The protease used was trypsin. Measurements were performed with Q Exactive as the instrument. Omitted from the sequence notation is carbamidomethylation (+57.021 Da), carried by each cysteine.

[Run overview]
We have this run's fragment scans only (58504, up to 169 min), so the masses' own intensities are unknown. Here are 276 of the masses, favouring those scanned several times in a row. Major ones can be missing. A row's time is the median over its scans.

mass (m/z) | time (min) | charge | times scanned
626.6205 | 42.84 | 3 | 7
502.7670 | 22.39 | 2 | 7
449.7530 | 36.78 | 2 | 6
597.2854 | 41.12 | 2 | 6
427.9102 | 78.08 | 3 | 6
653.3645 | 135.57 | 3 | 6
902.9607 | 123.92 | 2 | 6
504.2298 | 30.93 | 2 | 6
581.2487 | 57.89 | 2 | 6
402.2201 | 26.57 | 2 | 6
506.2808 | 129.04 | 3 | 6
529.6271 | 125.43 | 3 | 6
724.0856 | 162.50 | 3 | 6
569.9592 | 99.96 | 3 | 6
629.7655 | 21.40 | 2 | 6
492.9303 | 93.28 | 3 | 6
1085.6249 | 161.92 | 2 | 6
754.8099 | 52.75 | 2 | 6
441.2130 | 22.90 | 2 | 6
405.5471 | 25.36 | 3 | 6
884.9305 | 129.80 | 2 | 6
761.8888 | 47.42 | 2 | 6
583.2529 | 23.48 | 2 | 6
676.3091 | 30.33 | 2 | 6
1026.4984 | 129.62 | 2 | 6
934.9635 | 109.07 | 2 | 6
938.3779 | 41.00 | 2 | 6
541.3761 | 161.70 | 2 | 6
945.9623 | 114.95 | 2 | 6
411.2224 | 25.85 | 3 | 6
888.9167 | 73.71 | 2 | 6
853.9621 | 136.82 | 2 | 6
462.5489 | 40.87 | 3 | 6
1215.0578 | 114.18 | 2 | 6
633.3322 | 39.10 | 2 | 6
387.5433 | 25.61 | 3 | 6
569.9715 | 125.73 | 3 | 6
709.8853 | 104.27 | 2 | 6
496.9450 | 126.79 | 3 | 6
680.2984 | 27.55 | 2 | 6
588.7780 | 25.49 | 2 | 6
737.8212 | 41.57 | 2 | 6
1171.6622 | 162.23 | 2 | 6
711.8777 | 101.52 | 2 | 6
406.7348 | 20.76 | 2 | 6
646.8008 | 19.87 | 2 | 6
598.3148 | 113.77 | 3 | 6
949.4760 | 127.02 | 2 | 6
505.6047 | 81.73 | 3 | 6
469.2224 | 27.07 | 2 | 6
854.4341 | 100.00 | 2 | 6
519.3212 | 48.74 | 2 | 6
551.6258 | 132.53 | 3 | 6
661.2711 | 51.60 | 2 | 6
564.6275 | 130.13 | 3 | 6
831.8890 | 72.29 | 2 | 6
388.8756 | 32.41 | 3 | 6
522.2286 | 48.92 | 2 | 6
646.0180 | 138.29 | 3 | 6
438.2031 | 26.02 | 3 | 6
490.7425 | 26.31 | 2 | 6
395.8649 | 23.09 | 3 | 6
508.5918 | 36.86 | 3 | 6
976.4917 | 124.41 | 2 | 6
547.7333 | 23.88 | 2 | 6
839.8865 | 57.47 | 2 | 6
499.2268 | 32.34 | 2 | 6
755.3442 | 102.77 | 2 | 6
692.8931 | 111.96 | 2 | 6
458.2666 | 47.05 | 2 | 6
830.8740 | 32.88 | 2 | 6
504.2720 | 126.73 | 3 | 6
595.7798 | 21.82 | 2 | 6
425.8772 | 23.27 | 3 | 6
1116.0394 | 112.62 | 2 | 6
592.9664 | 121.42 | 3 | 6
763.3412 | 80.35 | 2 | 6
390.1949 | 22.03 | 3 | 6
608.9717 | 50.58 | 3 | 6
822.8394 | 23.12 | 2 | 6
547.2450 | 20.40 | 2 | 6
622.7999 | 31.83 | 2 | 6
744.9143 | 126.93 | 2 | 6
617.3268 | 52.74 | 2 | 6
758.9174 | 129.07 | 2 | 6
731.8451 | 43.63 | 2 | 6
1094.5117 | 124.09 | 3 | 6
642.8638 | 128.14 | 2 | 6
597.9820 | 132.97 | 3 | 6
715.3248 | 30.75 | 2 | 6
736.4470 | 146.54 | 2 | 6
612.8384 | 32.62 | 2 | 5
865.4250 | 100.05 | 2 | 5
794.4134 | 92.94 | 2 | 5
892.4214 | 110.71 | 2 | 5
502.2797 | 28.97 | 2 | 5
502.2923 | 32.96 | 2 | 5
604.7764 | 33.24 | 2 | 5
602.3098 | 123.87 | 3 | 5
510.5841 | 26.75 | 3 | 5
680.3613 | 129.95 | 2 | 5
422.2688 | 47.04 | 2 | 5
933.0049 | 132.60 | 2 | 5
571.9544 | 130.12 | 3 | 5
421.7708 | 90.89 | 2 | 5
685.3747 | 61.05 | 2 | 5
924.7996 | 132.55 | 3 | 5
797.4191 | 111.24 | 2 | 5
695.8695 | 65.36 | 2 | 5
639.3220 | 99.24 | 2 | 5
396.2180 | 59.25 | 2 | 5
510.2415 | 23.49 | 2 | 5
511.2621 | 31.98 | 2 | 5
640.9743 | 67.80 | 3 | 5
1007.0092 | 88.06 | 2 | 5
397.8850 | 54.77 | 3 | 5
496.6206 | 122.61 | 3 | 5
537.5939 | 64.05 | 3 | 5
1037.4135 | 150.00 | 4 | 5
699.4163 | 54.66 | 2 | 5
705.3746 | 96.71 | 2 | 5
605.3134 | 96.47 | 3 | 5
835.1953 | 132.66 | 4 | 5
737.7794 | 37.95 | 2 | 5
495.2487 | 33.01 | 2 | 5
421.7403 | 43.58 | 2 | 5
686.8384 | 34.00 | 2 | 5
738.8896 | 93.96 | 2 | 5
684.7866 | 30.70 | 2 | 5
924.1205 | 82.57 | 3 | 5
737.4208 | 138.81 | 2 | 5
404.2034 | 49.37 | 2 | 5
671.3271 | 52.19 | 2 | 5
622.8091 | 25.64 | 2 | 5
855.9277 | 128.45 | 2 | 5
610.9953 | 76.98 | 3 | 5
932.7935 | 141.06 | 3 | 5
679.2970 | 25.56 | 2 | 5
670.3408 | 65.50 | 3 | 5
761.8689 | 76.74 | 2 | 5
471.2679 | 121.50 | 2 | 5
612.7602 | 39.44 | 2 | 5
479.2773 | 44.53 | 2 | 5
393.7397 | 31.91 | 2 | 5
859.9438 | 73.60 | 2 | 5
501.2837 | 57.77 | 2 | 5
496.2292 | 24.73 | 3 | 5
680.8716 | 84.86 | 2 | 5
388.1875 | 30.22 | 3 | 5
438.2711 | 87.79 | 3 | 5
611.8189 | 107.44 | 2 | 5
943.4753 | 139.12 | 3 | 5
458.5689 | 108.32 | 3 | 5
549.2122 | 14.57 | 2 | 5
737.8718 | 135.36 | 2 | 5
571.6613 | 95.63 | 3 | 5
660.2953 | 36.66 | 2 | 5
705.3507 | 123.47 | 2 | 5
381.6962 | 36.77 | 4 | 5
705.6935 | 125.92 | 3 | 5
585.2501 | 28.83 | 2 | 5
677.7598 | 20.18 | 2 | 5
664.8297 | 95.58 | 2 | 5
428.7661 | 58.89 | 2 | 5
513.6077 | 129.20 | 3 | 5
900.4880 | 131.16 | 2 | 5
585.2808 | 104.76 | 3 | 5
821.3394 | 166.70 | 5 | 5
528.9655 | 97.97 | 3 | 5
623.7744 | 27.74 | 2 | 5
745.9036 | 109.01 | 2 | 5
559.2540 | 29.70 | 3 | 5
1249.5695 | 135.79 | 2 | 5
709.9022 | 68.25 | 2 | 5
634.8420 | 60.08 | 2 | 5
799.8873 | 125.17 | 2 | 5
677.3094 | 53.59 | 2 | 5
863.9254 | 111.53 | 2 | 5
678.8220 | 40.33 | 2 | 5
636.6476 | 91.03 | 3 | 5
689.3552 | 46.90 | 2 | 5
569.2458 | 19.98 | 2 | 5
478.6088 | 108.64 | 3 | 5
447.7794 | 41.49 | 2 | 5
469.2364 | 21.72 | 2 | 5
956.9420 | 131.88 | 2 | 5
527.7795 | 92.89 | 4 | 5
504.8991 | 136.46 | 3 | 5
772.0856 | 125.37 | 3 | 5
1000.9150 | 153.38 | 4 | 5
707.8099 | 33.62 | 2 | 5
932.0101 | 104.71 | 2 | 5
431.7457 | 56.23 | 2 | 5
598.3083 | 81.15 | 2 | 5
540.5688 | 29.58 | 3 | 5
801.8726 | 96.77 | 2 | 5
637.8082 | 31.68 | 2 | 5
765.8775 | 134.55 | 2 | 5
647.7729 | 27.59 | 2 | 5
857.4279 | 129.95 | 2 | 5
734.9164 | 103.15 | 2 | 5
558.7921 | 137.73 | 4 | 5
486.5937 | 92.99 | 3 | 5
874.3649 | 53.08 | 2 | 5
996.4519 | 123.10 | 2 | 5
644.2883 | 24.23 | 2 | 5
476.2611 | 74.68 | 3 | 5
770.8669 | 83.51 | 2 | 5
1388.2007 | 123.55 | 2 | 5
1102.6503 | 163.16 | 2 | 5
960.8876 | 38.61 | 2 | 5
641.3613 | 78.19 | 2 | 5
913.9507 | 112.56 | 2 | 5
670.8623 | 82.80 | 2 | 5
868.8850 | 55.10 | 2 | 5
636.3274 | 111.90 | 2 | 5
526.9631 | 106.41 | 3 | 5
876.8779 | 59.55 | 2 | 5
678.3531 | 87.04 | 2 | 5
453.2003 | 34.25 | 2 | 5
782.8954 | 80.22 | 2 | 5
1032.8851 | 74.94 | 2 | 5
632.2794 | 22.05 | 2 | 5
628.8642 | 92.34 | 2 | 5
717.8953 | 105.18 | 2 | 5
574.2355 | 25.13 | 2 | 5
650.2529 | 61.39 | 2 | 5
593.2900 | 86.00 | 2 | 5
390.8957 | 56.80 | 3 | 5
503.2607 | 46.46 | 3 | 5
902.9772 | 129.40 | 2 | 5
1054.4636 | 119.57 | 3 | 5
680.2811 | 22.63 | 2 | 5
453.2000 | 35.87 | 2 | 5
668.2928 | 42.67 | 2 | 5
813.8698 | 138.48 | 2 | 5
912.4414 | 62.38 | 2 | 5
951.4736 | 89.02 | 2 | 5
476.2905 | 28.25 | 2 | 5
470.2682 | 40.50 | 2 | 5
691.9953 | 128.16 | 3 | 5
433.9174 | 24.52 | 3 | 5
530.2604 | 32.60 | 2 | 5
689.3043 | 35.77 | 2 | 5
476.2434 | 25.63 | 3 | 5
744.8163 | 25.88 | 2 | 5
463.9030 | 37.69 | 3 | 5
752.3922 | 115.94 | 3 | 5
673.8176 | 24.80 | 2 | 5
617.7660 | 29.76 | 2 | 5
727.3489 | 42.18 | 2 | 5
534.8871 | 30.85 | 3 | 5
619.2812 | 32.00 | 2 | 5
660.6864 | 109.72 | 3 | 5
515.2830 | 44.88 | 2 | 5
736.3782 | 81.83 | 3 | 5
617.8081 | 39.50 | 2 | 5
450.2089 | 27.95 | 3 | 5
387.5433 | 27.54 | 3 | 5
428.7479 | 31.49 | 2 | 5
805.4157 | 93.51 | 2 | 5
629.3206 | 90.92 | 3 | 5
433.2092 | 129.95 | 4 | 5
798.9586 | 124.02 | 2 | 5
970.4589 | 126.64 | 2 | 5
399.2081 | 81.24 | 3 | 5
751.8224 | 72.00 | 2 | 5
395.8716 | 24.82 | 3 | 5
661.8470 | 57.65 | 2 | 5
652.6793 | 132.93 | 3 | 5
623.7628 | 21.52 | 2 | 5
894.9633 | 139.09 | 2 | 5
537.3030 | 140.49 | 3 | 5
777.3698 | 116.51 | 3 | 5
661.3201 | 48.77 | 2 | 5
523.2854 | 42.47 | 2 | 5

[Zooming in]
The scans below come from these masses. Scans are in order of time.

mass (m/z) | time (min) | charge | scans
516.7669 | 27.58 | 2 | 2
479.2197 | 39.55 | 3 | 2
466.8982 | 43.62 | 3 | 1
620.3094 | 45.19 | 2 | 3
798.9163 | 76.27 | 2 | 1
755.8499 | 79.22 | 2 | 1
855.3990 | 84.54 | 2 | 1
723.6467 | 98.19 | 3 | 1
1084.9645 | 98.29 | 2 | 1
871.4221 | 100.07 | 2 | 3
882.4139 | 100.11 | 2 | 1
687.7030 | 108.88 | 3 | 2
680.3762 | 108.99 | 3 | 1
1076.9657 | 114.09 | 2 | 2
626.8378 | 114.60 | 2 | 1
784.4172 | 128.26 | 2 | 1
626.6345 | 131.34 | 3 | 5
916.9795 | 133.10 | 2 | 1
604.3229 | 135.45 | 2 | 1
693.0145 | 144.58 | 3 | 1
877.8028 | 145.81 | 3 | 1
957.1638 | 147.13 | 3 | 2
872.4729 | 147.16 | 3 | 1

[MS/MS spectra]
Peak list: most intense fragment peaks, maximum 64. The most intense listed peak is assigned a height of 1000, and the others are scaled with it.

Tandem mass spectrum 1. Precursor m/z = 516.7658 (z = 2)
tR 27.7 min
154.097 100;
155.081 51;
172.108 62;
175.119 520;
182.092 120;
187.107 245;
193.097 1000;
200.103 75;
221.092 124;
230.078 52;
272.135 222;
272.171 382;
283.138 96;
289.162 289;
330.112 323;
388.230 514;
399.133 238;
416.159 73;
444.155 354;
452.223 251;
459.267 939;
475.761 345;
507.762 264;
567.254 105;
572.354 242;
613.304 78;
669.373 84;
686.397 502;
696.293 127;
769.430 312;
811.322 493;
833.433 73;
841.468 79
Candidate sequences: {"QAM(ox)NLAVNR": "99%"}
Annotated peaks:
154.097 100 "?";
155.081 51 "?";
172.108 62 "a2";
175.119 520 "y1";
182.092 120 "b2-H2O";
187.107 245 "?";
193.097 1000 "?";
200.103 75 "b2";
221.092 124 "?";
230.078 52 "?";
272.135 222 "y2-NH3";
272.171 382 "?";
283.138 96 "b3-CH4SO";
289.162 289 "y2";
330.112 323 "b3-NH3";
388.230 514 "y3";
399.133 238 "?";
416.159 73 "?";
444.155 354 "b4-NH3";
452.223 251 "?";
459.267 939 "y4";
475.761 345 "?";
507.762 264 "prec-H2O 2+";
567.254 105 "?";
572.354 242 "y5";
613.304 78 "?";
669.373 84 "y6-NH3";
686.397 502 "y6";
696.293 127 "?";
769.430 312 "y7-CH4SO";
811.322 493 "?";
833.433 73 "y7";
841.468 79 "?"

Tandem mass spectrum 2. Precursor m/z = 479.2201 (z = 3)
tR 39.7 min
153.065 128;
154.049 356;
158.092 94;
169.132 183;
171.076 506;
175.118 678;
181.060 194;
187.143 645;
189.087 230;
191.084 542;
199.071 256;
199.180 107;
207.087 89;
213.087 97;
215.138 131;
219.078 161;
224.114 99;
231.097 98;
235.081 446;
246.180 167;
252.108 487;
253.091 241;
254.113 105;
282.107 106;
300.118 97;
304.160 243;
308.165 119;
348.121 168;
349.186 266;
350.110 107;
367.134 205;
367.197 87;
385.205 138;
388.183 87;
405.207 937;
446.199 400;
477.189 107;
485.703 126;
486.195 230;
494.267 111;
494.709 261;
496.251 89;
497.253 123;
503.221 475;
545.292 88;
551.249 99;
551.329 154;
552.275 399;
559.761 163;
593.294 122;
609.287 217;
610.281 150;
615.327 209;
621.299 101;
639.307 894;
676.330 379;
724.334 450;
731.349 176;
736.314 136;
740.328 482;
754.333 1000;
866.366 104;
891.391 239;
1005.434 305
Candidate sequences: no peptide assigned

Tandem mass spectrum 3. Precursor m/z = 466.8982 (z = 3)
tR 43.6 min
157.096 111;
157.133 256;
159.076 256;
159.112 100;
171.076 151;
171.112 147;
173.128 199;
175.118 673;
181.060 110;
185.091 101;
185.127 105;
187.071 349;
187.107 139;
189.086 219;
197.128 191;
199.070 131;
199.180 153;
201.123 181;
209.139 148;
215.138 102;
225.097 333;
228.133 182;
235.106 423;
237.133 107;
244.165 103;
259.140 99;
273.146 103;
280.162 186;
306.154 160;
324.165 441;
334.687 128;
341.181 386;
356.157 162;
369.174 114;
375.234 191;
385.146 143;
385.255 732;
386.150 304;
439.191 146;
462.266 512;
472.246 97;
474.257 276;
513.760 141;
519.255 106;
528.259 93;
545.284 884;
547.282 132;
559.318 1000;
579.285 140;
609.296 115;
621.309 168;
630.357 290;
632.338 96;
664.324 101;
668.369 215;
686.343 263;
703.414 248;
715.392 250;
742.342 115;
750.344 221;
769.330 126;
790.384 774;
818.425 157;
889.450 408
Candidate sequences: {"ADVSHVCAPSVTR": "99%"}
Annotated peaks:
157.096 111 "?";
157.133 256 "?";
159.076 256 "a2";
159.112 100 "?";
171.076 151 "?";
171.112 147 "?";
173.128 199 "?";
175.118 673 "y1";
181.060 110 "?";
185.091 101 "?";
185.127 105 "?";
187.071 349 "b2";
187.107 139 "?";
189.086 219 "?";
197.128 191 "?";
199.070 131 "?";
199.180 153 "?";
201.123 181 "?";
209.139 148 "?";
215.138 102 "?";
225.097 333 "?";
228.133 182 "?";
235.106 423 "?";
237.133 107 "?";
244.165 103 "?";
259.140 99 "y2-NH3";
273.146 103 "?";
280.162 186 "y5 2+";
306.154 160 "internal VSH-H2O";
324.165 441 "internal VSH";
334.687 128 "?";
341.181 386 "?";
356.157 162 "?";
369.174 114 "?";
375.234 191 "y3";
385.146 143 "?";
385.255 732 "?";
386.150 304 "?";
439.191 146 "internal DVSH";
462.266 512 "y4";
472.246 97 "?";
474.257 276 "?";
513.760 141 "y9 2+";
519.255 106 "?";
528.259 93 "?";
545.284 884 "?";
547.282 132 "?";
559.318 1000 "y5";
579.285 140 "?";
609.296 115 "b6";
621.309 168 "?";
630.357 290 "y6";
632.338 96 "?";
664.324 101 "y12 2+";
668.369 215 "?";
686.343 263 "?";
703.414 248 "?";
715.392 250 "?";
742.342 115 "?";
750.344 221 "?";
769.330 126 "b7";
790.384 774 "y7";
818.425 157 "?";
889.450 408 "y8"

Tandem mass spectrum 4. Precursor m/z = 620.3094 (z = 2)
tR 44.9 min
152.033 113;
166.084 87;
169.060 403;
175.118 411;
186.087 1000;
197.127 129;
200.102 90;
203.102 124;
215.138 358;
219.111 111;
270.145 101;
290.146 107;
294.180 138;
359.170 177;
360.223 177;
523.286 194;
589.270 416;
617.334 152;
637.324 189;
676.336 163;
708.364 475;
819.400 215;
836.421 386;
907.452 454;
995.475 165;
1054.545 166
Candidate sequences: {"GQFAQANYAAAK": "99%"}
Annotated peaks:
152.033 113 "?";
166.084 87 "?";
169.060 403 "b2-NH3";
175.118 411 "?";
186.087 1000 "b2";
197.127 129 "?";
200.102 90 "internal AQ";
203.102 124 "?";
215.138 358 "?";
219.111 111 "internal FA";
270.145 101 "?";
290.146 107 "?";
294.180 138 "?";
359.170 177 "?";
360.223 177 "y4";
523.286 194 "y5";
589.270 416 "?";
617.334 152 "?";
637.324 189 "y6";
676.336 163 "?";
708.364 475 "y7";
819.400 215 "y8-NH3";
836.421 386 "y8";
907.452 454 "y9";
995.475 165 "?";
1054.545 166 "?"

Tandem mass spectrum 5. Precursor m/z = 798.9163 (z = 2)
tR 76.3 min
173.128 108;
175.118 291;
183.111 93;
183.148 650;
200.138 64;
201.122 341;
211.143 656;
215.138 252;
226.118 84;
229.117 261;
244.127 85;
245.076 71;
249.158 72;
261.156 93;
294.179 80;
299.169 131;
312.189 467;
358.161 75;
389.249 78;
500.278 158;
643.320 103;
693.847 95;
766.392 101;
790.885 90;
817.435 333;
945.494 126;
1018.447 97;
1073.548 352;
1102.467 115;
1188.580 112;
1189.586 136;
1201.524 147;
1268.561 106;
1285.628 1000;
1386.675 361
Candidate sequences: {"PITPDQQAEIDTLR": "99%"}
Annotated peaks:
173.128 108 "?";
175.118 291 "y1";
183.111 93 "?";
183.148 650 "a2";
200.138 64 "?";
201.122 341 "internal ID-CO";
211.143 656 "b2";
215.138 252 "internal IT";
226.118 84 "?";
229.117 261 "internal ID";
244.127 85 "?";
245.076 71 "?";
249.158 72 "?";
261.156 93 "?";
294.179 80 "b3-H2O";
299.169 131 "?";
312.189 467 "b3";
358.161 75 "internal EID";
389.249 78 "y3";
500.278 158 "?";
643.320 103 "y11 2+";
693.847 95 "y12 2+";
766.392 101 "?";
790.885 90 "?";
817.435 333 "y7";
945.494 126 "y8";
1018.447 97 "?";
1073.548 352 "y9";
1102.467 115 "?";
1188.580 112 "y10";
1189.586 136 "y10 13C";
1201.524 147 "?";
1268.561 106 "?";
1285.628 1000 "y11";
1386.675 361 "y12"

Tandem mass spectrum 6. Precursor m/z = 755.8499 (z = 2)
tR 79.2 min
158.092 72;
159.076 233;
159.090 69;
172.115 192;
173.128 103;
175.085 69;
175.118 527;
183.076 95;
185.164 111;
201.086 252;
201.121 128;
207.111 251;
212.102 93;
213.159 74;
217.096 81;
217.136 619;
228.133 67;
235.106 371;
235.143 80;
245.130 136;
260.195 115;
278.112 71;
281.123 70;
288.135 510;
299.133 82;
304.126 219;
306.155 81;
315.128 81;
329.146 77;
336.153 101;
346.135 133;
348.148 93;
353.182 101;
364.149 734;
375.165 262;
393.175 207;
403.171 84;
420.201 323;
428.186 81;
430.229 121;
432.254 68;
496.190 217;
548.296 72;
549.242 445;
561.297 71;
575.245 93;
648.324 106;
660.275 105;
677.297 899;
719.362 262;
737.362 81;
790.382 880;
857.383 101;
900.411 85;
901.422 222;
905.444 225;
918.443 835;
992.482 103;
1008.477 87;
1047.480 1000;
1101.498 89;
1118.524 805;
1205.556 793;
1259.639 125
Candidate sequences: {"ASFSAEQLQENMR": "99%"}
Annotated peaks:
158.092 72 "y1-NH3";
159.076 233 "b2";
159.090 69 "?";
172.115 192 "?";
173.128 103 "?";
175.085 69 "?";
175.118 527 "y1";
183.076 95 "internal AE-H2O";
185.164 111 "?";
201.086 252 "internal AE";
201.121 128 "?";
207.111 251 "internal SF-CO";
212.102 93 "?";
213.159 74 "?";
217.096 81 "internal SF-H2O";
217.136 619 "?";
228.133 67 "?";
235.106 371 "internal SF";
235.143 80 "?";
245.130 136 "?";
260.195 115 "?";
278.112 71 "?";
281.123 70 "?";
288.135 510 "b3-H2O";
299.133 82 "?";
304.126 219 "?";
306.155 81 "y2";
315.128 81 "?";
329.146 77 "internal AEQ";
336.153 101 "?";
346.135 133 "?";
348.148 93 "?";
353.182 101 "?";
364.149 734 "?";
375.165 262 "b4-H2O";
393.175 207 "b4";
403.171 84 "y3-NH3";
420.201 323 "y3";
428.186 81 "?";
430.229 121 "?";
432.254 68 "?";
496.190 217 "?";
548.296 72 "?";
549.242 445 "y4";
561.297 71 "?";
575.245 93 "b6-H2O";
648.324 106 "?";
660.275 105 "y5-NH3";
677.297 899 "y5";
719.362 262 "?";
737.362 81 "?";
790.382 880 "y6";
857.383 101 "?";
900.411 85 "?";
901.422 222 "y7-NH3";
905.444 225 "?";
918.443 835 "y7";
992.482 103 "?";
1008.477 87 "?";
1047.480 1000 "y8";
1101.498 89 "y9-NH3";
1118.524 805 "y9";
1205.556 793 "b11";
1259.639 125 "?"

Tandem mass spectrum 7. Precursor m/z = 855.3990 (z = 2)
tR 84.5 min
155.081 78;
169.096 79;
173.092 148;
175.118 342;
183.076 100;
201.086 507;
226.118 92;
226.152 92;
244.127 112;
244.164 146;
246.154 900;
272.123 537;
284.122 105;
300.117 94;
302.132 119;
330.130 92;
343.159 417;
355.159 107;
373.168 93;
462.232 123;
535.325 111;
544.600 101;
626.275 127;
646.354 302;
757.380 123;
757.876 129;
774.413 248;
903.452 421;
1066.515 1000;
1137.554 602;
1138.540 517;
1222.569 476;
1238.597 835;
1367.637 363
Candidate sequences: {"AAEAETAYEQALTDAR": "99%"}
Annotated peaks:
155.081 78 "internal TA-H2O";
169.096 79 "?";
173.092 148 "internal TA";
175.118 342 "y1";
183.076 100 "internal AE-H2O";
201.086 507 "internal AE";
226.118 92 "?";
226.152 92 "?";
244.127 112 "a3";
244.164 146 "?";
246.154 900 "y2";
272.123 537 "b3";
284.122 105 "internal AET-H2O";
300.117 94 "?";
302.132 119 "internal AET";
330.130 92 "internal EAE";
343.159 417 "b4";
355.159 107 "?";
373.168 93 "internal AETA";
462.232 123 "y4";
535.325 111 "?";
544.600 101 "?";
626.275 127 "b7-H2O";
646.354 302 "y6";
757.380 123 "y7-NH3";
757.876 129 "?";
774.413 248 "y7";
903.452 421 "y8";
1066.515 1000 "y9";
1137.554 602 "y10";
1138.540 517 "?";
1222.569 476 "?";
1238.597 835 "y11";
1367.637 363 "y12"

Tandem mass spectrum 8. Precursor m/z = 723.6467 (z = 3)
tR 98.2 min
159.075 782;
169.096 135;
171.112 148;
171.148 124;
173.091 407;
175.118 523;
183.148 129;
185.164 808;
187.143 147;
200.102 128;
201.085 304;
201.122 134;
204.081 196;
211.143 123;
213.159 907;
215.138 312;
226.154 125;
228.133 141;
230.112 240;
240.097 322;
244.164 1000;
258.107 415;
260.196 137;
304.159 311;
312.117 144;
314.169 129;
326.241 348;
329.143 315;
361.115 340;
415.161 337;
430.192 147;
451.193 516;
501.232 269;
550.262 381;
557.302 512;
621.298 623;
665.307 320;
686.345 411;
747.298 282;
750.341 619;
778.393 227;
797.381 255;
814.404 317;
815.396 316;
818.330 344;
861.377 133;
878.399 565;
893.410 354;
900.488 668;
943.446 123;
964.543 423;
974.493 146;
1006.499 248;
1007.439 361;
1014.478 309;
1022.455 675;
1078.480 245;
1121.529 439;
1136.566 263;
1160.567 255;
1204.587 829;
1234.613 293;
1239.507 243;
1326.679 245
Candidate sequences: {"TAQEAMDALCAEQEAVM(ox)ER": "99%"}
Annotated peaks:
159.075 782 "?";
169.096 135 "?";
171.112 148 "?";
171.148 124 "?";
173.091 407 "b2";
175.118 523 "y1";
183.148 129 "?";
185.164 808 "?";
187.143 147 "?";
200.102 128 "?";
201.085 304 "?";
201.122 134 "?";
204.081 196 "?";
211.143 123 "?";
213.159 907 "?";
215.138 312 "?";
226.154 125 "?";
228.133 141 "?";
230.112 240 "?";
240.097 322 "?";
244.164 1000 "?";
258.107 415 "?";
260.196 137 "?";
304.159 311 "y2";
312.117 144 "?";
314.169 129 "?";
326.241 348 "?";
329.143 315 "internal AQE";
361.115 340 "internal CAE";
415.161 337 "?";
430.192 147 "b4";
451.193 516 "y3";
501.232 269 "b5";
550.262 381 "y4";
557.302 512 "y5-CH4SO";
621.298 623 "y5";
665.307 320 "?";
686.345 411 "y6-CH4SO";
747.298 282 "b7";
750.341 619 "y6";
778.393 227 "?";
797.381 255 "?";
814.404 317 "y7-CH4SO";
815.396 316 "?";
818.330 344 "b8";
861.377 133 "y7-NH3";
878.399 565 "y7";
893.410 354 "?";
900.488 668 "?";
943.446 123 "y8-CH4SO";
964.543 423 "?";
974.493 146 "?";
1006.499 248 "?";
1007.439 361 "y8";
1014.478 309 "y9-CH4SO";
1022.455 675 "?";
1078.480 245 "y9";
1121.529 439 "?";
1136.566 263 "?";
1160.567 255 "?";
1204.587 829 "?";
1234.613 293 "?";
1239.507 243 "?";
1326.679 245 "?"

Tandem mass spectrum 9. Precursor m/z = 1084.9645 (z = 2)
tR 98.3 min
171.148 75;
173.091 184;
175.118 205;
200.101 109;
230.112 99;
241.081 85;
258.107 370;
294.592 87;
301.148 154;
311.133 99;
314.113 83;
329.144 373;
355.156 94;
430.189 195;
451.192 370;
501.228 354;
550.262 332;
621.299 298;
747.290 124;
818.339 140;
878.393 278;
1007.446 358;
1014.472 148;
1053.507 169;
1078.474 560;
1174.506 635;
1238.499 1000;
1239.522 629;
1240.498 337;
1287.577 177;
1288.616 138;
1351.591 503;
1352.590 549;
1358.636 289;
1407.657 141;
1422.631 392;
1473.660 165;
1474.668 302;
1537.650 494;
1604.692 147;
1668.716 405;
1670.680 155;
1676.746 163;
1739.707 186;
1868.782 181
The same neutral mass as scan 8, in a different charge state and at about the same time. Shared peaks include that scan's b8, y1, y3, y4, y5, y7, y8 and y9.
Candidate sequences: {"TAQEAMDALCAEQEAVM(ox)ER": "99%"}
Annotated peaks:
171.148 75 "?";
173.091 184 "b2";
175.118 205 "y1";
200.101 109 "internal AQ";
230.112 99 "internal QE-CO";
241.081 85 "?";
258.107 370 "internal QE";
294.592 87 "?";
301.148 154 "b3";
311.133 99 "internal AQE-H2O";
314.113 83 "?";
329.144 373 "internal AQE";
355.156 94 "?";
430.189 195 "b4";
451.192 370 "y3";
501.228 354 "b5";
550.262 332 "y4";
621.299 298 "y5";
747.290 124 "b7";
818.339 140 "b8";
878.393 278 "y7";
1007.446 358 "y8";
1014.472 148 "y9-CH4SO";
1053.507 169 "?";
1078.474 560 "y9";
1174.506 635 "y10-CH4SO";
1238.499 1000 "y10";
1239.522 629 "?";
1240.498 337 "?";
1287.577 177 "?";
1288.616 138 "?";
1351.591 503 "y11";
1352.590 549 "y11 13C";
1358.636 289 "y12-CH4SO";
1407.657 141 "?";
1422.631 392 "y12";
1473.660 165 "y13-CH4SO";
1474.668 302 "?";
1537.650 494 "y13";
1604.692 147 "y14-CH4SO";
1668.716 405 "y14";
1670.680 155 "?";
1676.746 163 "?";
1739.707 186 "y15";
1868.782 181 "y16"

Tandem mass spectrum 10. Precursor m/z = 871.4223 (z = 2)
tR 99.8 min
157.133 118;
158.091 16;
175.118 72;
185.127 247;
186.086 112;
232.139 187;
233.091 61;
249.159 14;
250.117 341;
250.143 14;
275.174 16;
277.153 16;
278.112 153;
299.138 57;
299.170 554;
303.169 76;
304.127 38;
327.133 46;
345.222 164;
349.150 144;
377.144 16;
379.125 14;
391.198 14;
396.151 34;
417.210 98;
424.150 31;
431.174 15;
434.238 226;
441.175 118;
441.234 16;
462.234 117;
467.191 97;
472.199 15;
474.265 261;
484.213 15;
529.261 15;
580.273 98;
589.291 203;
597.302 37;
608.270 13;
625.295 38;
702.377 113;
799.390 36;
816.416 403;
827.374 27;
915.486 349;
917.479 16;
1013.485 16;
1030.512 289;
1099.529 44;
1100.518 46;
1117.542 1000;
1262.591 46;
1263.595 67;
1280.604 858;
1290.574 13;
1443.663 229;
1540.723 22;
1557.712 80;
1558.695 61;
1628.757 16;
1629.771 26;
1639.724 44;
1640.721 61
Candidate sequences: {"LANYYSDVNIDEIGR": "99%"}
Annotated peaks:
157.133 118 "a2";
158.091 16 "y1-NH3";
175.118 72 "y1";
185.127 247 "b2";
186.086 112 "internal AN";
232.139 187 "y2";
233.091 61 "?";
249.159 14 "?";
250.117 341 "internal NY-CO";
250.143 14 "?";
275.174 16 "?";
277.153 16 "?";
278.112 153 "internal NY";
299.138 57 "internal YY-CO";
299.170 554 "b3";
303.169 76 "?";
304.127 38 "?";
327.133 46 "internal YY";
345.222 164 "y3";
349.150 144 "internal ANY";
377.144 16 "?";
379.125 14 "?";
391.198 14 "?";
396.151 34 "?";
417.210 98 "?";
424.150 31 "?";
431.174 15 "?";
434.238 226 "a4";
441.175 118 "internal NYY";
441.234 16 "?";
462.234 117 "b4";
467.191 97 "?";
472.199 15 "internal NIDE";
474.265 261 "y4";
484.213 15 "?";
529.261 15 "?";
580.273 98 "?";
589.291 203 "y5";
597.302 37 "a5";
608.270 13 "b5-NH3";
625.295 38 "b5";
702.377 113 "y6";
799.390 36 "y7-NH3";
816.416 403 "y7";
827.374 27 "?";
915.486 349 "y8";
917.479 16 "?";
1013.485 16 "y9-NH3";
1030.512 289 "y9";
1099.529 44 "y10-H2O";
1100.518 46 "y10-NH3";
1117.542 1000 "y10";
1262.591 46 "y11-H2O";
1263.595 67 "y11-H2O 13C";
1280.604 858 "y11";
1290.574 13 "?";
1443.663 229 "y12";
1540.723 22 "?";
1557.712 80 "y13";
1558.695 61 "?";
1628.757 16 "y14";
1629.771 26 "y14 13C";
1639.724 44 "?";
1640.721 61 "?"

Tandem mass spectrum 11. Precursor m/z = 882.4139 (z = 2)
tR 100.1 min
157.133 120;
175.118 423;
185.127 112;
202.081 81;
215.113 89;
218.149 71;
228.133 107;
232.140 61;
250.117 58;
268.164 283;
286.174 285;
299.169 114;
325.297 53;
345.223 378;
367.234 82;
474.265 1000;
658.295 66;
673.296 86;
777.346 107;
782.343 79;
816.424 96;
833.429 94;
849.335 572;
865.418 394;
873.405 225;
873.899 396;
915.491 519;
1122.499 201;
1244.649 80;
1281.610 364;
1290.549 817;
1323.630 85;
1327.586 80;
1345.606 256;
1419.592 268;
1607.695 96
Compared with scan 10, the neutral mass is about 21.98 Da heavier. Shared peaks include that scan's b2, b3, y1, y2, y3, y4, y7 and y8.
Candidate sequences: {"LANYYSDVNIDEIGR + a sodium ion in place of a proton (+21.982 Da) (site open)": "90%"}
Annotated peaks:
157.133 120 "a2";
175.118 423 "y1";
185.127 112 "b2";
202.081 81 "?";
215.113 89 "y2-NH3";
218.149 71 "?";
228.133 107 "internal NI";
232.140 61 "y2";
250.117 58 "?";
268.164 283 "?";
286.174 285 "?";
299.169 114 "b3";
325.297 53 "?";
345.223 378 "y3";
367.234 82 "?";
474.265 1000 "y4";
658.295 66 "?";
673.296 86 "?";
777.346 107 "?";
782.343 79 "?";
816.424 96 "y7";
833.429 94 "?";
849.335 572 "b7";
865.418 394 "?";
873.405 225 "prec-H2O 2+";
873.899 396 "prec-NH3 2+";
915.491 519 "y8";
1122.499 201 "y10-NH3";
1244.649 80 "?";
1281.610 364 "?";
1290.549 817 "b11";
1323.630 85 "?";
1327.586 80 "?";
1345.606 256 "?";
1419.592 268 "b12";
1607.695 96 "?"

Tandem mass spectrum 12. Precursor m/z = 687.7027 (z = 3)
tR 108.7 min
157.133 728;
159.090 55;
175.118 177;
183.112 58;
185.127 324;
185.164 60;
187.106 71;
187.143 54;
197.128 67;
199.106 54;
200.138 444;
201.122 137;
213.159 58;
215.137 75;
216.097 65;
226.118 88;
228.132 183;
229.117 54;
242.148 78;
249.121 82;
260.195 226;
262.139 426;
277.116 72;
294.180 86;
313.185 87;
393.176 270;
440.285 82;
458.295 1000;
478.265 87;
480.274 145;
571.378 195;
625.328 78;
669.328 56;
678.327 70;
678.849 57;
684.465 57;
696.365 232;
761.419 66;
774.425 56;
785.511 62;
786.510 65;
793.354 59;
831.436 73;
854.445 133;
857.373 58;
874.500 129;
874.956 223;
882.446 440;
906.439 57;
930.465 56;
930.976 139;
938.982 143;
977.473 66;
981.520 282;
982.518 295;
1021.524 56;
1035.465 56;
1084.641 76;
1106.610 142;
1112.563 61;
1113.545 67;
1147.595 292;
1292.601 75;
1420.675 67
Candidate sequences: {"ALQSDGAQALGGGQTLIPTLK plus a sodium ion in place of a proton (+21.982 Da), site not determined": "90%"}
Annotated peaks:
157.133 728 "a2";
159.090 55 "?";
175.118 177 "?";
183.112 58 "?";
185.127 324 "b2";
185.164 60 "?";
187.106 71 "?";
187.143 54 "?";
197.128 67 "?";
199.106 54 "?";
200.138 444 "?";
201.122 137 "?";
213.159 58 "?";
215.137 75 "?";
216.097 65 "?";
226.118 88 "?";
228.132 183 "internal LGG";
229.117 54 "?";
242.148 78 "internal ALG";
249.121 82 "?";
260.195 226 "y2";
262.139 426 "?";
277.116 72 "?";
294.180 86 "?";
313.185 87 "b3";
393.176 270 "?";
440.285 82 "y4-H2O";
458.295 1000 "y4";
478.265 87 "?";
480.274 145 "?";
571.378 195 "y5";
625.328 78 "?";
669.328 56 "?";
678.327 70 "?";
678.849 57 "?";
684.465 57 "y6";
696.365 232 "?";
761.419 66 "?";
774.425 56 "?";
785.511 62 "y7";
786.510 65 "?";
793.354 59 "b8";
831.436 73 "y17 2+";
854.445 133 "?";
857.373 58 "?";
874.500 129 "?";
874.956 223 "y18 2+";
882.446 440 "?";
906.439 57 "?";
930.465 56 "y19-NH3 2+";
930.976 139 "?";
938.982 143 "y19 2+";
977.473 66 "b10";
981.520 282 "?";
982.518 295 "?";
1021.524 56 "?";
1035.465 56 "?";
1084.641 76 "y11";
1106.610 142 "?";
1112.563 61 "?";
1113.545 67 "?";
1147.595 292 "?";
1292.601 75 "?";
1420.675 67 "?"

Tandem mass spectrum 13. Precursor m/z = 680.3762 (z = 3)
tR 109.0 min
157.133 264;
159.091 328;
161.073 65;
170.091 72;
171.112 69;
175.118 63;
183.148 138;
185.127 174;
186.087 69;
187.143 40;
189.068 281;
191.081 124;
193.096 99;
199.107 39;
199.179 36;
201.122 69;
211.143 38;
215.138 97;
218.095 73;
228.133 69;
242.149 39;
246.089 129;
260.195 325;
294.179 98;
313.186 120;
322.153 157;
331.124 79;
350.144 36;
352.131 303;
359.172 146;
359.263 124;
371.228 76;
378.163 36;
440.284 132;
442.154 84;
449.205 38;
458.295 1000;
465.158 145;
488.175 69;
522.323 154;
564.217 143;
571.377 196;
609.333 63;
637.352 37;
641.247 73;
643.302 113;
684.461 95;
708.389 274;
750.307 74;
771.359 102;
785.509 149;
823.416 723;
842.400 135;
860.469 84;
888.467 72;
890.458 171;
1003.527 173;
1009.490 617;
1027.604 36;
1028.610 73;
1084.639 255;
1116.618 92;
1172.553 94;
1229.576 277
Compared with scan 12, the neutral mass is about 21.98 Da lighter. The peaks in common include that scan's b2, b3, y2, y4, y5, y6, y7 and y11. Shifted by that mass: that scan's b8 to 771.359.
Candidate sequences: {"ALQSDGAQALGGGQTLIPTLK": "99%"}
Annotated peaks:
157.133 264 "a2";
159.091 328 "?";
161.073 65 "?";
170.091 72 "?";
171.112 69 "?";
175.118 63 "?";
183.148 138 "?";
185.127 174 "b2";
186.087 69 "?";
187.143 40 "?";
189.068 281 "?";
191.081 124 "?";
193.096 99 "?";
199.107 39 "?";
199.179 36 "?";
201.122 69 "?";
211.143 38 "?";
215.138 97 "?";
218.095 73 "?";
228.133 69 "internal LGG";
242.149 39 "internal ALG";
246.089 129 "?";
260.195 325 "y2";
294.179 98 "?";
313.186 120 "b3";
322.153 157 "?";
331.124 79 "internal QSD";
350.144 36 "?";
352.131 303 "?";
359.172 146 "?";
359.263 124 "?";
371.228 76 "?";
378.163 36 "?";
440.284 132 "y4-H2O";
442.154 84 "?";
449.205 38 "?";
458.295 1000 "y4";
465.158 145 "?";
488.175 69 "?";
522.323 154 "?";
564.217 143 "?";
571.377 196 "y5";
609.333 63 "?";
637.352 37 "?";
641.247 73 "?";
643.302 113 "b7";
684.461 95 "y6";
708.389 274 "?";
750.307 74 "?";
771.359 102 "b8";
785.509 149 "y7";
823.416 723 "?";
842.400 135 "b9";
860.469 84 "?";
888.467 72 "?";
890.458 171 "?";
1003.527 173 "?";
1009.490 617 "?";
1027.604 36 "y10";
1028.610 73 "?";
1084.639 255 "y11";
1116.618 92 "?";
1172.553 94 "?";
1229.576 277 "?"

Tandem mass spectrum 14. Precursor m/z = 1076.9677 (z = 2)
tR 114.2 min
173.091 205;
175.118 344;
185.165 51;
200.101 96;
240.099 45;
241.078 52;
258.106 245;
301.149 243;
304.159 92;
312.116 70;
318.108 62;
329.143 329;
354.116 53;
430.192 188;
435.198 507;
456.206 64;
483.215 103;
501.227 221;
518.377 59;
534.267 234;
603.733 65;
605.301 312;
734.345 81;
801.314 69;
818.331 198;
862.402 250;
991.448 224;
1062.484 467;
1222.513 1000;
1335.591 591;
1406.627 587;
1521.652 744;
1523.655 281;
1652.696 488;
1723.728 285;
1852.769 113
Relative to scan 9, the neutral mass is about 15.99 Da lighter. Recurring here: scan 9's b2, b3, b4, b5, b8 and y1. Shifted by that mass: that scan's y3 to 435.198, y4 to 534.267, y5 to 605.301, y7 to 862.402, y8 to 991.448.
Candidate sequences: {"TAQEAMDALCAEQEAVMER": "99%"}
Annotated peaks:
173.091 205 "b2";
175.118 344 "y1";
185.165 51 "?";
200.101 96 "internal AQ";
240.099 45 "?";
241.078 52 "?";
258.106 245 "internal QE";
301.149 243 "b3";
304.159 92 "y2";
312.116 70 "?";
318.108 62 "internal AMD";
329.143 329 "internal AQE";
354.116 53 "?";
430.192 188 "b4";
435.198 507 "y3";
456.206 64 "?";
483.215 103 "b5-H2O";
501.227 221 "b5";
518.377 59 "?";
534.267 234 "y4";
603.733 65 "?";
605.301 312 "y5";
734.345 81 "y6";
801.314 69 "?";
818.331 198 "b8";
862.402 250 "y7";
991.448 224 "y8";
1062.484 467 "y9";
1222.513 1000 "y10";
1335.591 591 "y11";
1406.627 587 "y12";
1521.652 744 "y13";
1523.655 281 "?";
1652.696 488 "y14";
1723.728 285 "y15";
1852.769 113 "y16"

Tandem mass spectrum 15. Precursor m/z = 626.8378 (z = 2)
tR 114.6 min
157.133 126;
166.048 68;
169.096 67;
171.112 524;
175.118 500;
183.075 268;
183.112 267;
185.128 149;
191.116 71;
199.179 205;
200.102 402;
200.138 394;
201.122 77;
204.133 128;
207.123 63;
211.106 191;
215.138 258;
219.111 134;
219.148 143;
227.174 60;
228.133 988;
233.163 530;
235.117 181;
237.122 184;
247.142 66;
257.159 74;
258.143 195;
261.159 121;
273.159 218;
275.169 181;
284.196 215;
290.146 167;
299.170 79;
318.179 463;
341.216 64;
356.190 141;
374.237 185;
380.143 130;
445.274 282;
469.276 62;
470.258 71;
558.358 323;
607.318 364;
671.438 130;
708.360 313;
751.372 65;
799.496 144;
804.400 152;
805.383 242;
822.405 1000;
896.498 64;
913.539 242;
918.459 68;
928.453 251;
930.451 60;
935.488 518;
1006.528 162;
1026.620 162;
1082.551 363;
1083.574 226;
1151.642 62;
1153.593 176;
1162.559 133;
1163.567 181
Candidate sequences: {"VAFINTGFLDR": "90%"}
Annotated peaks:
157.133 126 "?";
166.048 68 "?";
169.096 67 "?";
171.112 524 "b2";
175.118 500 "y1";
183.075 268 "?";
183.112 267 "?";
185.128 149 "?";
191.116 71 "?";
199.179 205 "?";
200.102 402 "?";
200.138 394 "?";
201.122 77 "?";
204.133 128 "?";
207.123 63 "?";
211.106 191 "?";
215.138 258 "?";
219.111 134 "?";
219.148 143 "?";
227.174 60 "?";
228.133 988 "?";
233.163 530 "?";
235.117 181 "?";
237.122 184 "?";
247.142 66 "?";
257.159 74 "?";
258.143 195 "?";
261.159 121 "?";
273.159 218 "?";
275.169 181 "?";
284.196 215 "?";
290.146 167 "y2";
299.170 79 "?";
318.179 463 "b3";
341.216 64 "?";
356.190 141 "?";
374.237 185 "?";
380.143 130 "?";
445.274 282 "?";
469.276 62 "?";
470.258 71 "?";
558.358 323 "?";
607.318 364 "y5";
671.438 130 "?";
708.360 313 "y6";
751.372 65 "?";
799.496 144 "?";
804.400 152 "y7-H2O";
805.383 242 "y7-NH3";
822.405 1000 "y7";
896.498 64 "?";
913.539 242 "?";
918.459 68 "y8-NH3";
928.453 251 "?";
930.451 60 "?";
935.488 518 "y8";
1006.528 162 "?";
1026.620 162 "?";
1082.551 363 "y9";
1083.574 226 "?";
1151.642 62 "?";
1153.593 176 "y10";
1162.559 133 "?";
1163.567 181 "?"

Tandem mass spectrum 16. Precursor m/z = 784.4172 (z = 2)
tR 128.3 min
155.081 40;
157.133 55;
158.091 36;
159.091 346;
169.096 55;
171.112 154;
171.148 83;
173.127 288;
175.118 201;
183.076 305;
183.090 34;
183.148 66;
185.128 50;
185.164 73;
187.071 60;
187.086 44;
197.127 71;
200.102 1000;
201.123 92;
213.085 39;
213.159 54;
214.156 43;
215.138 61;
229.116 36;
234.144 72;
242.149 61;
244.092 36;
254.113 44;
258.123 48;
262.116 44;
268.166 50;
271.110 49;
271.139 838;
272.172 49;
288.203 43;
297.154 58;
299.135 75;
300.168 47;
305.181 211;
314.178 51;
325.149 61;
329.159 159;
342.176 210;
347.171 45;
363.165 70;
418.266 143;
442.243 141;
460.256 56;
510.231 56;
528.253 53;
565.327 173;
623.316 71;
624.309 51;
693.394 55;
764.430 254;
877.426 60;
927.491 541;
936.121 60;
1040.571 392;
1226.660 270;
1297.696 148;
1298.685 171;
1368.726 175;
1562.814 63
Candidate sequences: {"AQAAWLYAQFIASK": "99%"}
Annotated peaks:
155.081 40 "?";
157.133 55 "internal IA-CO";
158.091 36 "?";
159.091 346 "immonium W";
169.096 55 "?";
171.112 154 "?";
171.148 83 "?";
173.127 288 "?";
175.118 201 "?";
183.076 305 "b2-NH3";
183.090 34 "?";
183.148 66 "?";
185.128 50 "internal IA";
185.164 73 "?";
187.071 60 "?";
187.086 44 "?";
197.127 71 "?";
200.102 1000 "b2";
201.123 92 "?";
213.085 39 "?";
213.159 54 "?";
214.156 43 "?";
215.138 61 "?";
229.116 36 "?";
234.144 72 "y2";
242.149 61 "?";
244.092 36 "?";
254.113 44 "b3-NH3";
258.123 48 "internal AW";
262.116 44 "?";
268.166 50 "?";
271.110 49 "?";
271.139 838 "b3";
272.172 49 "?";
288.203 43 "?";
297.154 58 "?";
299.135 75 "?";
300.168 47 "internal WL";
305.181 211 "y3";
314.178 51 "?";
325.149 61 "b4-NH3";
329.159 159 "internal AAW";
342.176 210 "b4";
347.171 45 "internal AQF";
363.165 70 "internal YAQ";
418.266 143 "y4";
442.243 141 "internal AAWL";
460.256 56 "internal AQFI";
510.231 56 "internal YAQF";
528.253 53 "b5";
565.327 173 "y5";
623.316 71 "?";
624.309 51 "b6-NH3";
693.394 55 "y6";
764.430 254 "y7";
877.426 60 "?";
927.491 541 "y8";
936.121 60 "?";
1040.571 392 "y9";
1226.660 270 "y10";
1297.696 148 "y11";
1298.685 171 "?";
1368.726 175 "y12";
1562.814 63 "?"

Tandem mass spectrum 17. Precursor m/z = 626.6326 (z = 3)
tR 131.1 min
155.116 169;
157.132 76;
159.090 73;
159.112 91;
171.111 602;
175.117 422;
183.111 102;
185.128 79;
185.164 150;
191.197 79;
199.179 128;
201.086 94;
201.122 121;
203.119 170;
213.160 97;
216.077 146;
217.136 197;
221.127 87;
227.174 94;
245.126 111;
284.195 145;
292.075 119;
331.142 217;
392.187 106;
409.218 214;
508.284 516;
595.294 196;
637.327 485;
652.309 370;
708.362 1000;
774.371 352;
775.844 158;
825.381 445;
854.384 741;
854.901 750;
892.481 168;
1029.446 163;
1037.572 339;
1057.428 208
Candidate sequences: no reliable match

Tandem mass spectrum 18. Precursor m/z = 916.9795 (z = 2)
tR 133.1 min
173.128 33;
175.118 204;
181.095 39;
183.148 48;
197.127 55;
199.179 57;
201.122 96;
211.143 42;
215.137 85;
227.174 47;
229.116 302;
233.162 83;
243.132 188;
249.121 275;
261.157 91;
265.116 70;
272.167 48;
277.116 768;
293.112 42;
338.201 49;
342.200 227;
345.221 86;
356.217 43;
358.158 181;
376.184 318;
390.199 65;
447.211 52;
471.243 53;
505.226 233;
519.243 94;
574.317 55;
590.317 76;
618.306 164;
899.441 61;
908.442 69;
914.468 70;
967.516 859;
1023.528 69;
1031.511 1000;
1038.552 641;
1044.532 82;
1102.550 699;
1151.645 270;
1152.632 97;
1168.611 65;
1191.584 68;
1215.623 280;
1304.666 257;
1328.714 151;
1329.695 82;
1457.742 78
Candidate sequences: {"FEVELIAPIAM(ox)ED(me)GLR": "50%", "FEVELIAPIAM(ox)E(me)DGLR": "35%"}
Positional isomers that this scan does not fully resolve.
Annotated peaks (first sequence):
173.128 33 "?";
175.118 204 "y1";
181.095 39 "?";
183.148 48 "internal PI-CO";
197.127 55 "?";
199.179 57 "internal LI-CO";
201.122 96 "internal EV-CO";
211.143 42 "internal PI";
215.137 85 "internal EL-CO";
227.174 47 "internal LI";
229.116 302 "internal EV";
233.162 83 "?";
243.132 188 "internal EL";
249.121 275 "a2";
261.157 91 "?";
265.116 70 "?";
272.167 48 "?";
277.116 768 "b2";
293.112 42 "?";
338.201 49 "?";
342.200 227 "internal VEL";
345.221 86 "y3";
356.217 43 "internal ELI";
358.158 181 "internal EVE";
376.184 318 "b3";
390.199 65 "?";
447.211 52 "?";
471.243 53 "internal EVEL";
505.226 233 "b4";
519.243 94 "?";
574.317 55 "?";
590.317 76 "a5";
618.306 164 "b5";
899.441 61 "?";
908.442 69 "?";
914.468 70 "?";
967.516 859 "y9-CH4SO";
1023.528 69 "?";
1031.511 1000 "y9";
1038.552 641 "y10-CH4SO";
1044.532 82 "?";
1102.550 699 "y10";
1151.645 270 "?";
1152.632 97 "?";
1168.611 65 "?";
1191.584 68 "?";
1215.623 280 "y11";
1304.666 257 "?";
1328.714 151 "y12";
1329.695 82 "?";
1457.742 78 "?"

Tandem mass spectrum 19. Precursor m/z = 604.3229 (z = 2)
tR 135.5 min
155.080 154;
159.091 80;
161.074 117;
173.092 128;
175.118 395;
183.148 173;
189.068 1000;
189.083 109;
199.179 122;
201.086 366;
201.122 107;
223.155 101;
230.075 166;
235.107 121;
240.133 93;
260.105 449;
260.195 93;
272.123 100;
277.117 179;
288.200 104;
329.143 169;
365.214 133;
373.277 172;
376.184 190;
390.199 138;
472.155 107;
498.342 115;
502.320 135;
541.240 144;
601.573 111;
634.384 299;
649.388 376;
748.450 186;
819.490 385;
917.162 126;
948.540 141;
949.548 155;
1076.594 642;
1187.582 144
Candidate sequences: {"MGAEAVFELLK": "99%"}
Annotated peaks:
155.080 154 "?";
159.091 80 "?";
161.074 117 "a2";
173.092 128 "internal AE-CO";
175.118 395 "?";
183.148 173 "?";
189.068 1000 "b2";
189.083 109 "?";
199.179 122 "?";
201.086 366 "internal AE";
201.122 107 "?";
223.155 101 "?";
230.075 166 "?";
235.107 121 "?";
240.133 93 "?";
260.105 449 "b3";
260.195 93 "y2";
272.123 100 "internal AEA";
277.117 179 "internal FE";
288.200 104 "?";
329.143 169 "internal GAEA";
365.214 133 "?";
373.277 172 "y3";
376.184 190 "internal VFE";
390.199 138 "internal FEL";
472.155 107 "?";
498.342 115 "?";
502.320 135 "y4";
541.240 144 "b6-H2O";
601.573 111 "?";
634.384 299 "?";
649.388 376 "y5";
748.450 186 "y6";
819.490 385 "y7";
917.162 126 "?";
948.540 141 "y8";
949.548 155 "y8 13C";
1076.594 642 "y10";
1187.582 144 "?"

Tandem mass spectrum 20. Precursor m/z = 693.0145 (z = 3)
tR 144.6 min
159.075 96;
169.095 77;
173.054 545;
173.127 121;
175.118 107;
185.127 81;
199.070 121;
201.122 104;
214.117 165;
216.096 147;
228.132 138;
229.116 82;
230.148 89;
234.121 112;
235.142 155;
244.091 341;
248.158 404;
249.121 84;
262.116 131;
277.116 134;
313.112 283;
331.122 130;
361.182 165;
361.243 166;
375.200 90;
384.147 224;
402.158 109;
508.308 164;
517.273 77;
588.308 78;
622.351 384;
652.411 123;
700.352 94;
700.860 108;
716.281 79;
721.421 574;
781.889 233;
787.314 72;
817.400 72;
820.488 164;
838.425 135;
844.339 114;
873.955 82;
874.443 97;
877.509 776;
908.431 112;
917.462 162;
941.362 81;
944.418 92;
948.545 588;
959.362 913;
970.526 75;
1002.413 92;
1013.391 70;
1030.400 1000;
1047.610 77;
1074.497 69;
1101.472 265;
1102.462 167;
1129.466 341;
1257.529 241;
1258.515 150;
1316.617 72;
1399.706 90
Candidate sequences: {"DGASALYGSDAVAGVVNFITK with a sodium ion in place of a proton (+21.982 Da); the site is not settled": "90%"}
Annotated peaks:
159.075 96 "internal AS";
169.095 77 "?";
173.054 545 "b2";
173.127 121 "?";
175.118 107 "?";
185.127 81 "internal AL";
199.070 121 "?";
201.122 104 "?";
214.117 165 "internal VN";
216.096 147 "a3";
228.132 138 "internal VAG";
229.116 82 "?";
230.148 89 "y2-H2O";
234.121 112 "internal NF-CO";
235.142 155 "?";
244.091 341 "b3";
248.158 404 "y2";
249.121 84 "?";
262.116 131 "internal NF";
277.116 134 "?";
313.112 283 "b4-H2O";
331.122 130 "b4";
361.182 165 "internal VNF";
361.243 166 "y3";
375.200 90 "internal NFI";
384.147 224 "b5-H2O";
402.158 109 "b5";
508.308 164 "y4";
517.273 77 "?";
588.308 78 "?";
622.351 384 "y5";
652.411 123 "?";
700.352 94 "y14 2+";
700.860 108 "?";
716.281 79 "?";
721.421 574 "y6";
781.889 233 "y15 2+";
787.314 72 "?";
817.400 72 "?";
820.488 164 "y7";
838.425 135 "y16 2+";
844.339 114 "?";
873.955 82 "y17 2+";
874.443 97 "?";
877.509 776 "y8";
908.431 112 "?";
917.462 162 "y18 2+";
941.362 81 "?";
944.418 92 "?";
948.545 588 "y9";
959.362 913 "b10";
970.526 75 "?";
1002.413 92 "?";
1013.391 70 "?";
1030.400 1000 "b11";
1047.610 77 "y10";
1074.497 69 "?";
1101.472 265 "a12";
1102.462 167 "?";
1129.466 341 "b12";
1257.529 241 "b14";
1258.515 150 "?";
1316.617 72 "?";
1399.706 90 "y14"

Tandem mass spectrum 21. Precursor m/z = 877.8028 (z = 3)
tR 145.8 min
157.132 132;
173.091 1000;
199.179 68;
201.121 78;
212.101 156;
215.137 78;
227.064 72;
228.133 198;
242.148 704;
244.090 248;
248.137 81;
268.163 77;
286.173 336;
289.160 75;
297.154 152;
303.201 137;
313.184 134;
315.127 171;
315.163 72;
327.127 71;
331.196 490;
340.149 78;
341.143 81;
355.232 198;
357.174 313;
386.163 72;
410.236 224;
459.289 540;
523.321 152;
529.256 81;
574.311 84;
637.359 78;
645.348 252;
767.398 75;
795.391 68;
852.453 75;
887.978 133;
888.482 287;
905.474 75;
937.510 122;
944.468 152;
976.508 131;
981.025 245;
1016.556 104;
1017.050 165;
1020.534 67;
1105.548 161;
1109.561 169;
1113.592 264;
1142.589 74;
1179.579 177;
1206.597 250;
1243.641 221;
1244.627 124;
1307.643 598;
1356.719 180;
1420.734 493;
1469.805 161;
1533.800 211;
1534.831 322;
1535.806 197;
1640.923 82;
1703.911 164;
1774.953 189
Candidate sequences: {"TALQDAASVAGLLITTEAM(ox)IADKPSK": "99%"}
Annotated peaks:
157.132 132 "?";
173.091 1000 "b2";
199.179 68 "?";
201.121 78 "?";
212.101 156 "?";
215.137 78 "internal IT";
227.064 72 "?";
228.133 198 "internal VAG";
242.148 704 "internal LQ";
244.090 248 "internal QD";
248.137 81 "?";
268.163 77 "b3-H2O";
286.173 336 "b3";
289.160 75 "?";
297.154 152 "?";
303.201 137 "?";
313.184 134 "y3-H2O";
315.127 171 "internal QDA";
315.163 72 "internal ADK";
327.127 71 "?";
331.196 490 "y3";
340.149 78 "?";
341.143 81 "?";
355.232 198 "internal AGLL";
357.174 313 "internal LQD";
386.163 72 "internal QDAA";
410.236 224 "?";
459.289 540 "y4";
523.321 152 "?";
529.256 81 "b5";
574.311 84 "y5";
637.359 78 "?";
645.348 252 "y6";
767.398 75 "y14 2+";
795.391 68 "?";
852.453 75 "y16 2+";
887.978 133 "y17 2+";
888.482 287 "?";
905.474 75 "y8";
937.510 122 "y18 2+";
944.468 152 "?";
976.508 131 "y9";
981.025 245 "y19 2+";
1016.556 104 "y20 2+";
1017.050 165 "y20 2+ 13C";
1020.534 67 "?";
1105.548 161 "y10";
1109.561 169 "y22 2+";
1113.592 264 "?";
1142.589 74 "b23-NH3 2+";
1179.579 177 "?";
1206.597 250 "y11";
1243.641 221 "y12-CH4SO";
1244.627 124 "?";
1307.643 598 "y12";
1356.719 180 "y13-CH4SO";
1420.734 493 "y13";
1469.805 161 "y14-CH4SO";
1533.800 211 "y14";
1534.831 322 "?";
1535.806 197 "?";
1640.923 82 "?";
1703.911 164 "y16";
1774.953 189 "y17"

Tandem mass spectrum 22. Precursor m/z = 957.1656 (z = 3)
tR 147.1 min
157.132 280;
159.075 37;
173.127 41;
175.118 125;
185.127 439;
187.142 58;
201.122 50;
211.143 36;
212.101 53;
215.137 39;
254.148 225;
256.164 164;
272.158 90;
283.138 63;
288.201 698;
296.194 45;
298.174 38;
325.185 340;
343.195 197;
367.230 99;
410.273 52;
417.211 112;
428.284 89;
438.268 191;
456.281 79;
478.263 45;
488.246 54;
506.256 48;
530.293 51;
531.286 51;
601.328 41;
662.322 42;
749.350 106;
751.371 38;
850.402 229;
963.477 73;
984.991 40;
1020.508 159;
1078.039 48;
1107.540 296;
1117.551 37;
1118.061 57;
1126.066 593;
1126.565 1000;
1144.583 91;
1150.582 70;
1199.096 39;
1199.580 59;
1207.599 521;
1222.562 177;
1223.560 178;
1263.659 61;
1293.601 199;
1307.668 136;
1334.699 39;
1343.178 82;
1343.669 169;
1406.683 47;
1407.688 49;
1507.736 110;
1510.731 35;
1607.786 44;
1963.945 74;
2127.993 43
Candidate sequences: none found

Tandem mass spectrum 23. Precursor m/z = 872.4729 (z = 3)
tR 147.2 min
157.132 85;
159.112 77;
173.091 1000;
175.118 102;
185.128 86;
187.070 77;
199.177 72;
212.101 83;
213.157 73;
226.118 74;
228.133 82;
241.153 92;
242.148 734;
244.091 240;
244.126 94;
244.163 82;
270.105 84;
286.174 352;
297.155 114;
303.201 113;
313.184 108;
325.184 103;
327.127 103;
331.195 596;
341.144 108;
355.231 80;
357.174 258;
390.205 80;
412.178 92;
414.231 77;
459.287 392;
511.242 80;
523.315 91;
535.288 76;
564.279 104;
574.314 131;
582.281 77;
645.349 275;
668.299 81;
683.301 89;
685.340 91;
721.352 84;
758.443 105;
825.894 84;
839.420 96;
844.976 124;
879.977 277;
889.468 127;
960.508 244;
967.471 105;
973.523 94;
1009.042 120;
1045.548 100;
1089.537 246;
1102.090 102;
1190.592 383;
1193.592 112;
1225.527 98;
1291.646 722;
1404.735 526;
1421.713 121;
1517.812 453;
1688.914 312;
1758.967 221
Relative to scan 21, the neutral mass is about 15.99 Da lighter. The peaks in common include that scan's b2, b3, y3, y4, y5 and y6. Shifted by that mass: scan 21's y8 to 889.468, y9 to 960.508, y10 to 1089.537, y11 to 1190.592, y12 to 1291.646.
Candidate sequences: {"TALQDAASVAGLLITTEAMIADKPSK": "99%"}
Annotated peaks:
157.132 85 "internal AL-CO";
159.112 77 "?";
173.091 1000 "b2";
175.118 102 "?";
185.128 86 "internal AL";
187.070 77 "internal DA";
199.177 72 "?";
212.101 83 "?";
213.157 73 "?";
226.118 74 "?";
228.133 82 "internal VAG";
241.153 92 "?";
242.148 734 "internal LQ";
244.091 240 "internal QD";
244.126 94 "internal DK";
244.163 82 "?";
270.105 84 "?";
286.174 352 "b3";
297.155 114 "?";
303.201 113 "?";
313.184 108 "y3-H2O";
325.184 103 "?";
327.127 103 "?";
331.195 596 "y3";
341.144 108 "?";
355.231 80 "internal AGLL";
357.174 258 "internal LQD";
390.205 80 "?";
412.178 92 "?";
414.231 77 "b4";
459.287 392 "y4";
511.242 80 "b5-H2O";
523.315 91 "?";
535.288 76 "?";
564.279 104 "?";
574.314 131 "y5";
582.281 77 "b6-H2O";
645.349 275 "y6";
668.299 81 "?";
683.301 89 "?";
685.340 91 "?";
721.352 84 "?";
758.443 105 "y7";
825.894 84 "?";
839.420 96 "b9-H2O";
844.976 124 "?";
879.977 277 "y17 2+";
889.468 127 "y8";
960.508 244 "y9";
967.471 105 "b11-H2O";
973.523 94 "?";
1009.042 120 "?";
1045.548 100 "?";
1089.537 246 "y10";
1102.090 102 "?";
1190.592 383 "y11";
1193.592 112 "?";
1225.527 98 "?";
1291.646 722 "y12";
1404.735 526 "y13";
1421.713 121 "?";
1517.812 453 "y14";
1688.914 312 "?";
1758.967 221 "y17"

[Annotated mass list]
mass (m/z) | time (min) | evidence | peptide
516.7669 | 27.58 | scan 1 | QAM(ox)NLAVNR
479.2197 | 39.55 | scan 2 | unknown
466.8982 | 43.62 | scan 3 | ADVSHVCAPSVTR
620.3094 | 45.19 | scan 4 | GQFAQANYAAAK
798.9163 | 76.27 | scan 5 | PITPDQQAEIDTLR
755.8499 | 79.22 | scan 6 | ASFSAEQLQENMR
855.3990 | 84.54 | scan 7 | AAEAETAYEQALTDAR
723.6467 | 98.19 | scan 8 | TAQEAMDALCAEQEAVM(ox)ER
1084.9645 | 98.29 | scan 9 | TAQEAMDALCAEQEAVM(ox)ER
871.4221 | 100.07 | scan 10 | LANYYSDVNIDEIGR
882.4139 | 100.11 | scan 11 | LANYYSDVNIDEIGR plus a sodium ion in place of a proton (+21.982 Da), site not determined
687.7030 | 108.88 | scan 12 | ALQSDGAQALGGGQTLIPTLK with a sodium ion in place of a proton (+21.982 Da) (unlocalised)
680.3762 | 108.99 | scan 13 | ALQSDGAQALGGGQTLIPTLK
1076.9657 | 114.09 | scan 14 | TAQEAMDALCAEQEAVMER
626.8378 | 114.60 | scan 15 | VAFINTGFLDR
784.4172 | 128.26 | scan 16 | AQAAWLYAQFIASK
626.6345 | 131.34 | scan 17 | unknown
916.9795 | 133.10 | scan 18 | FEVELIAPIAM(ox)ED(me)GLR (site uncertain)
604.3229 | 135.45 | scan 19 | MGAEAVFELLK
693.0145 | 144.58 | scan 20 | DGASALYGSDAVAGVVNFITK, carrying a sodium ion in place of a proton (+21.982 Da) at an undetermined site
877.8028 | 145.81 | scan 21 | TALQDAASVAGLLITTEAM(ox)IADKPSK
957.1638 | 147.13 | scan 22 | unknown
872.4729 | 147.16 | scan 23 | TALQDAASVAGLLITTEAMIADKPSK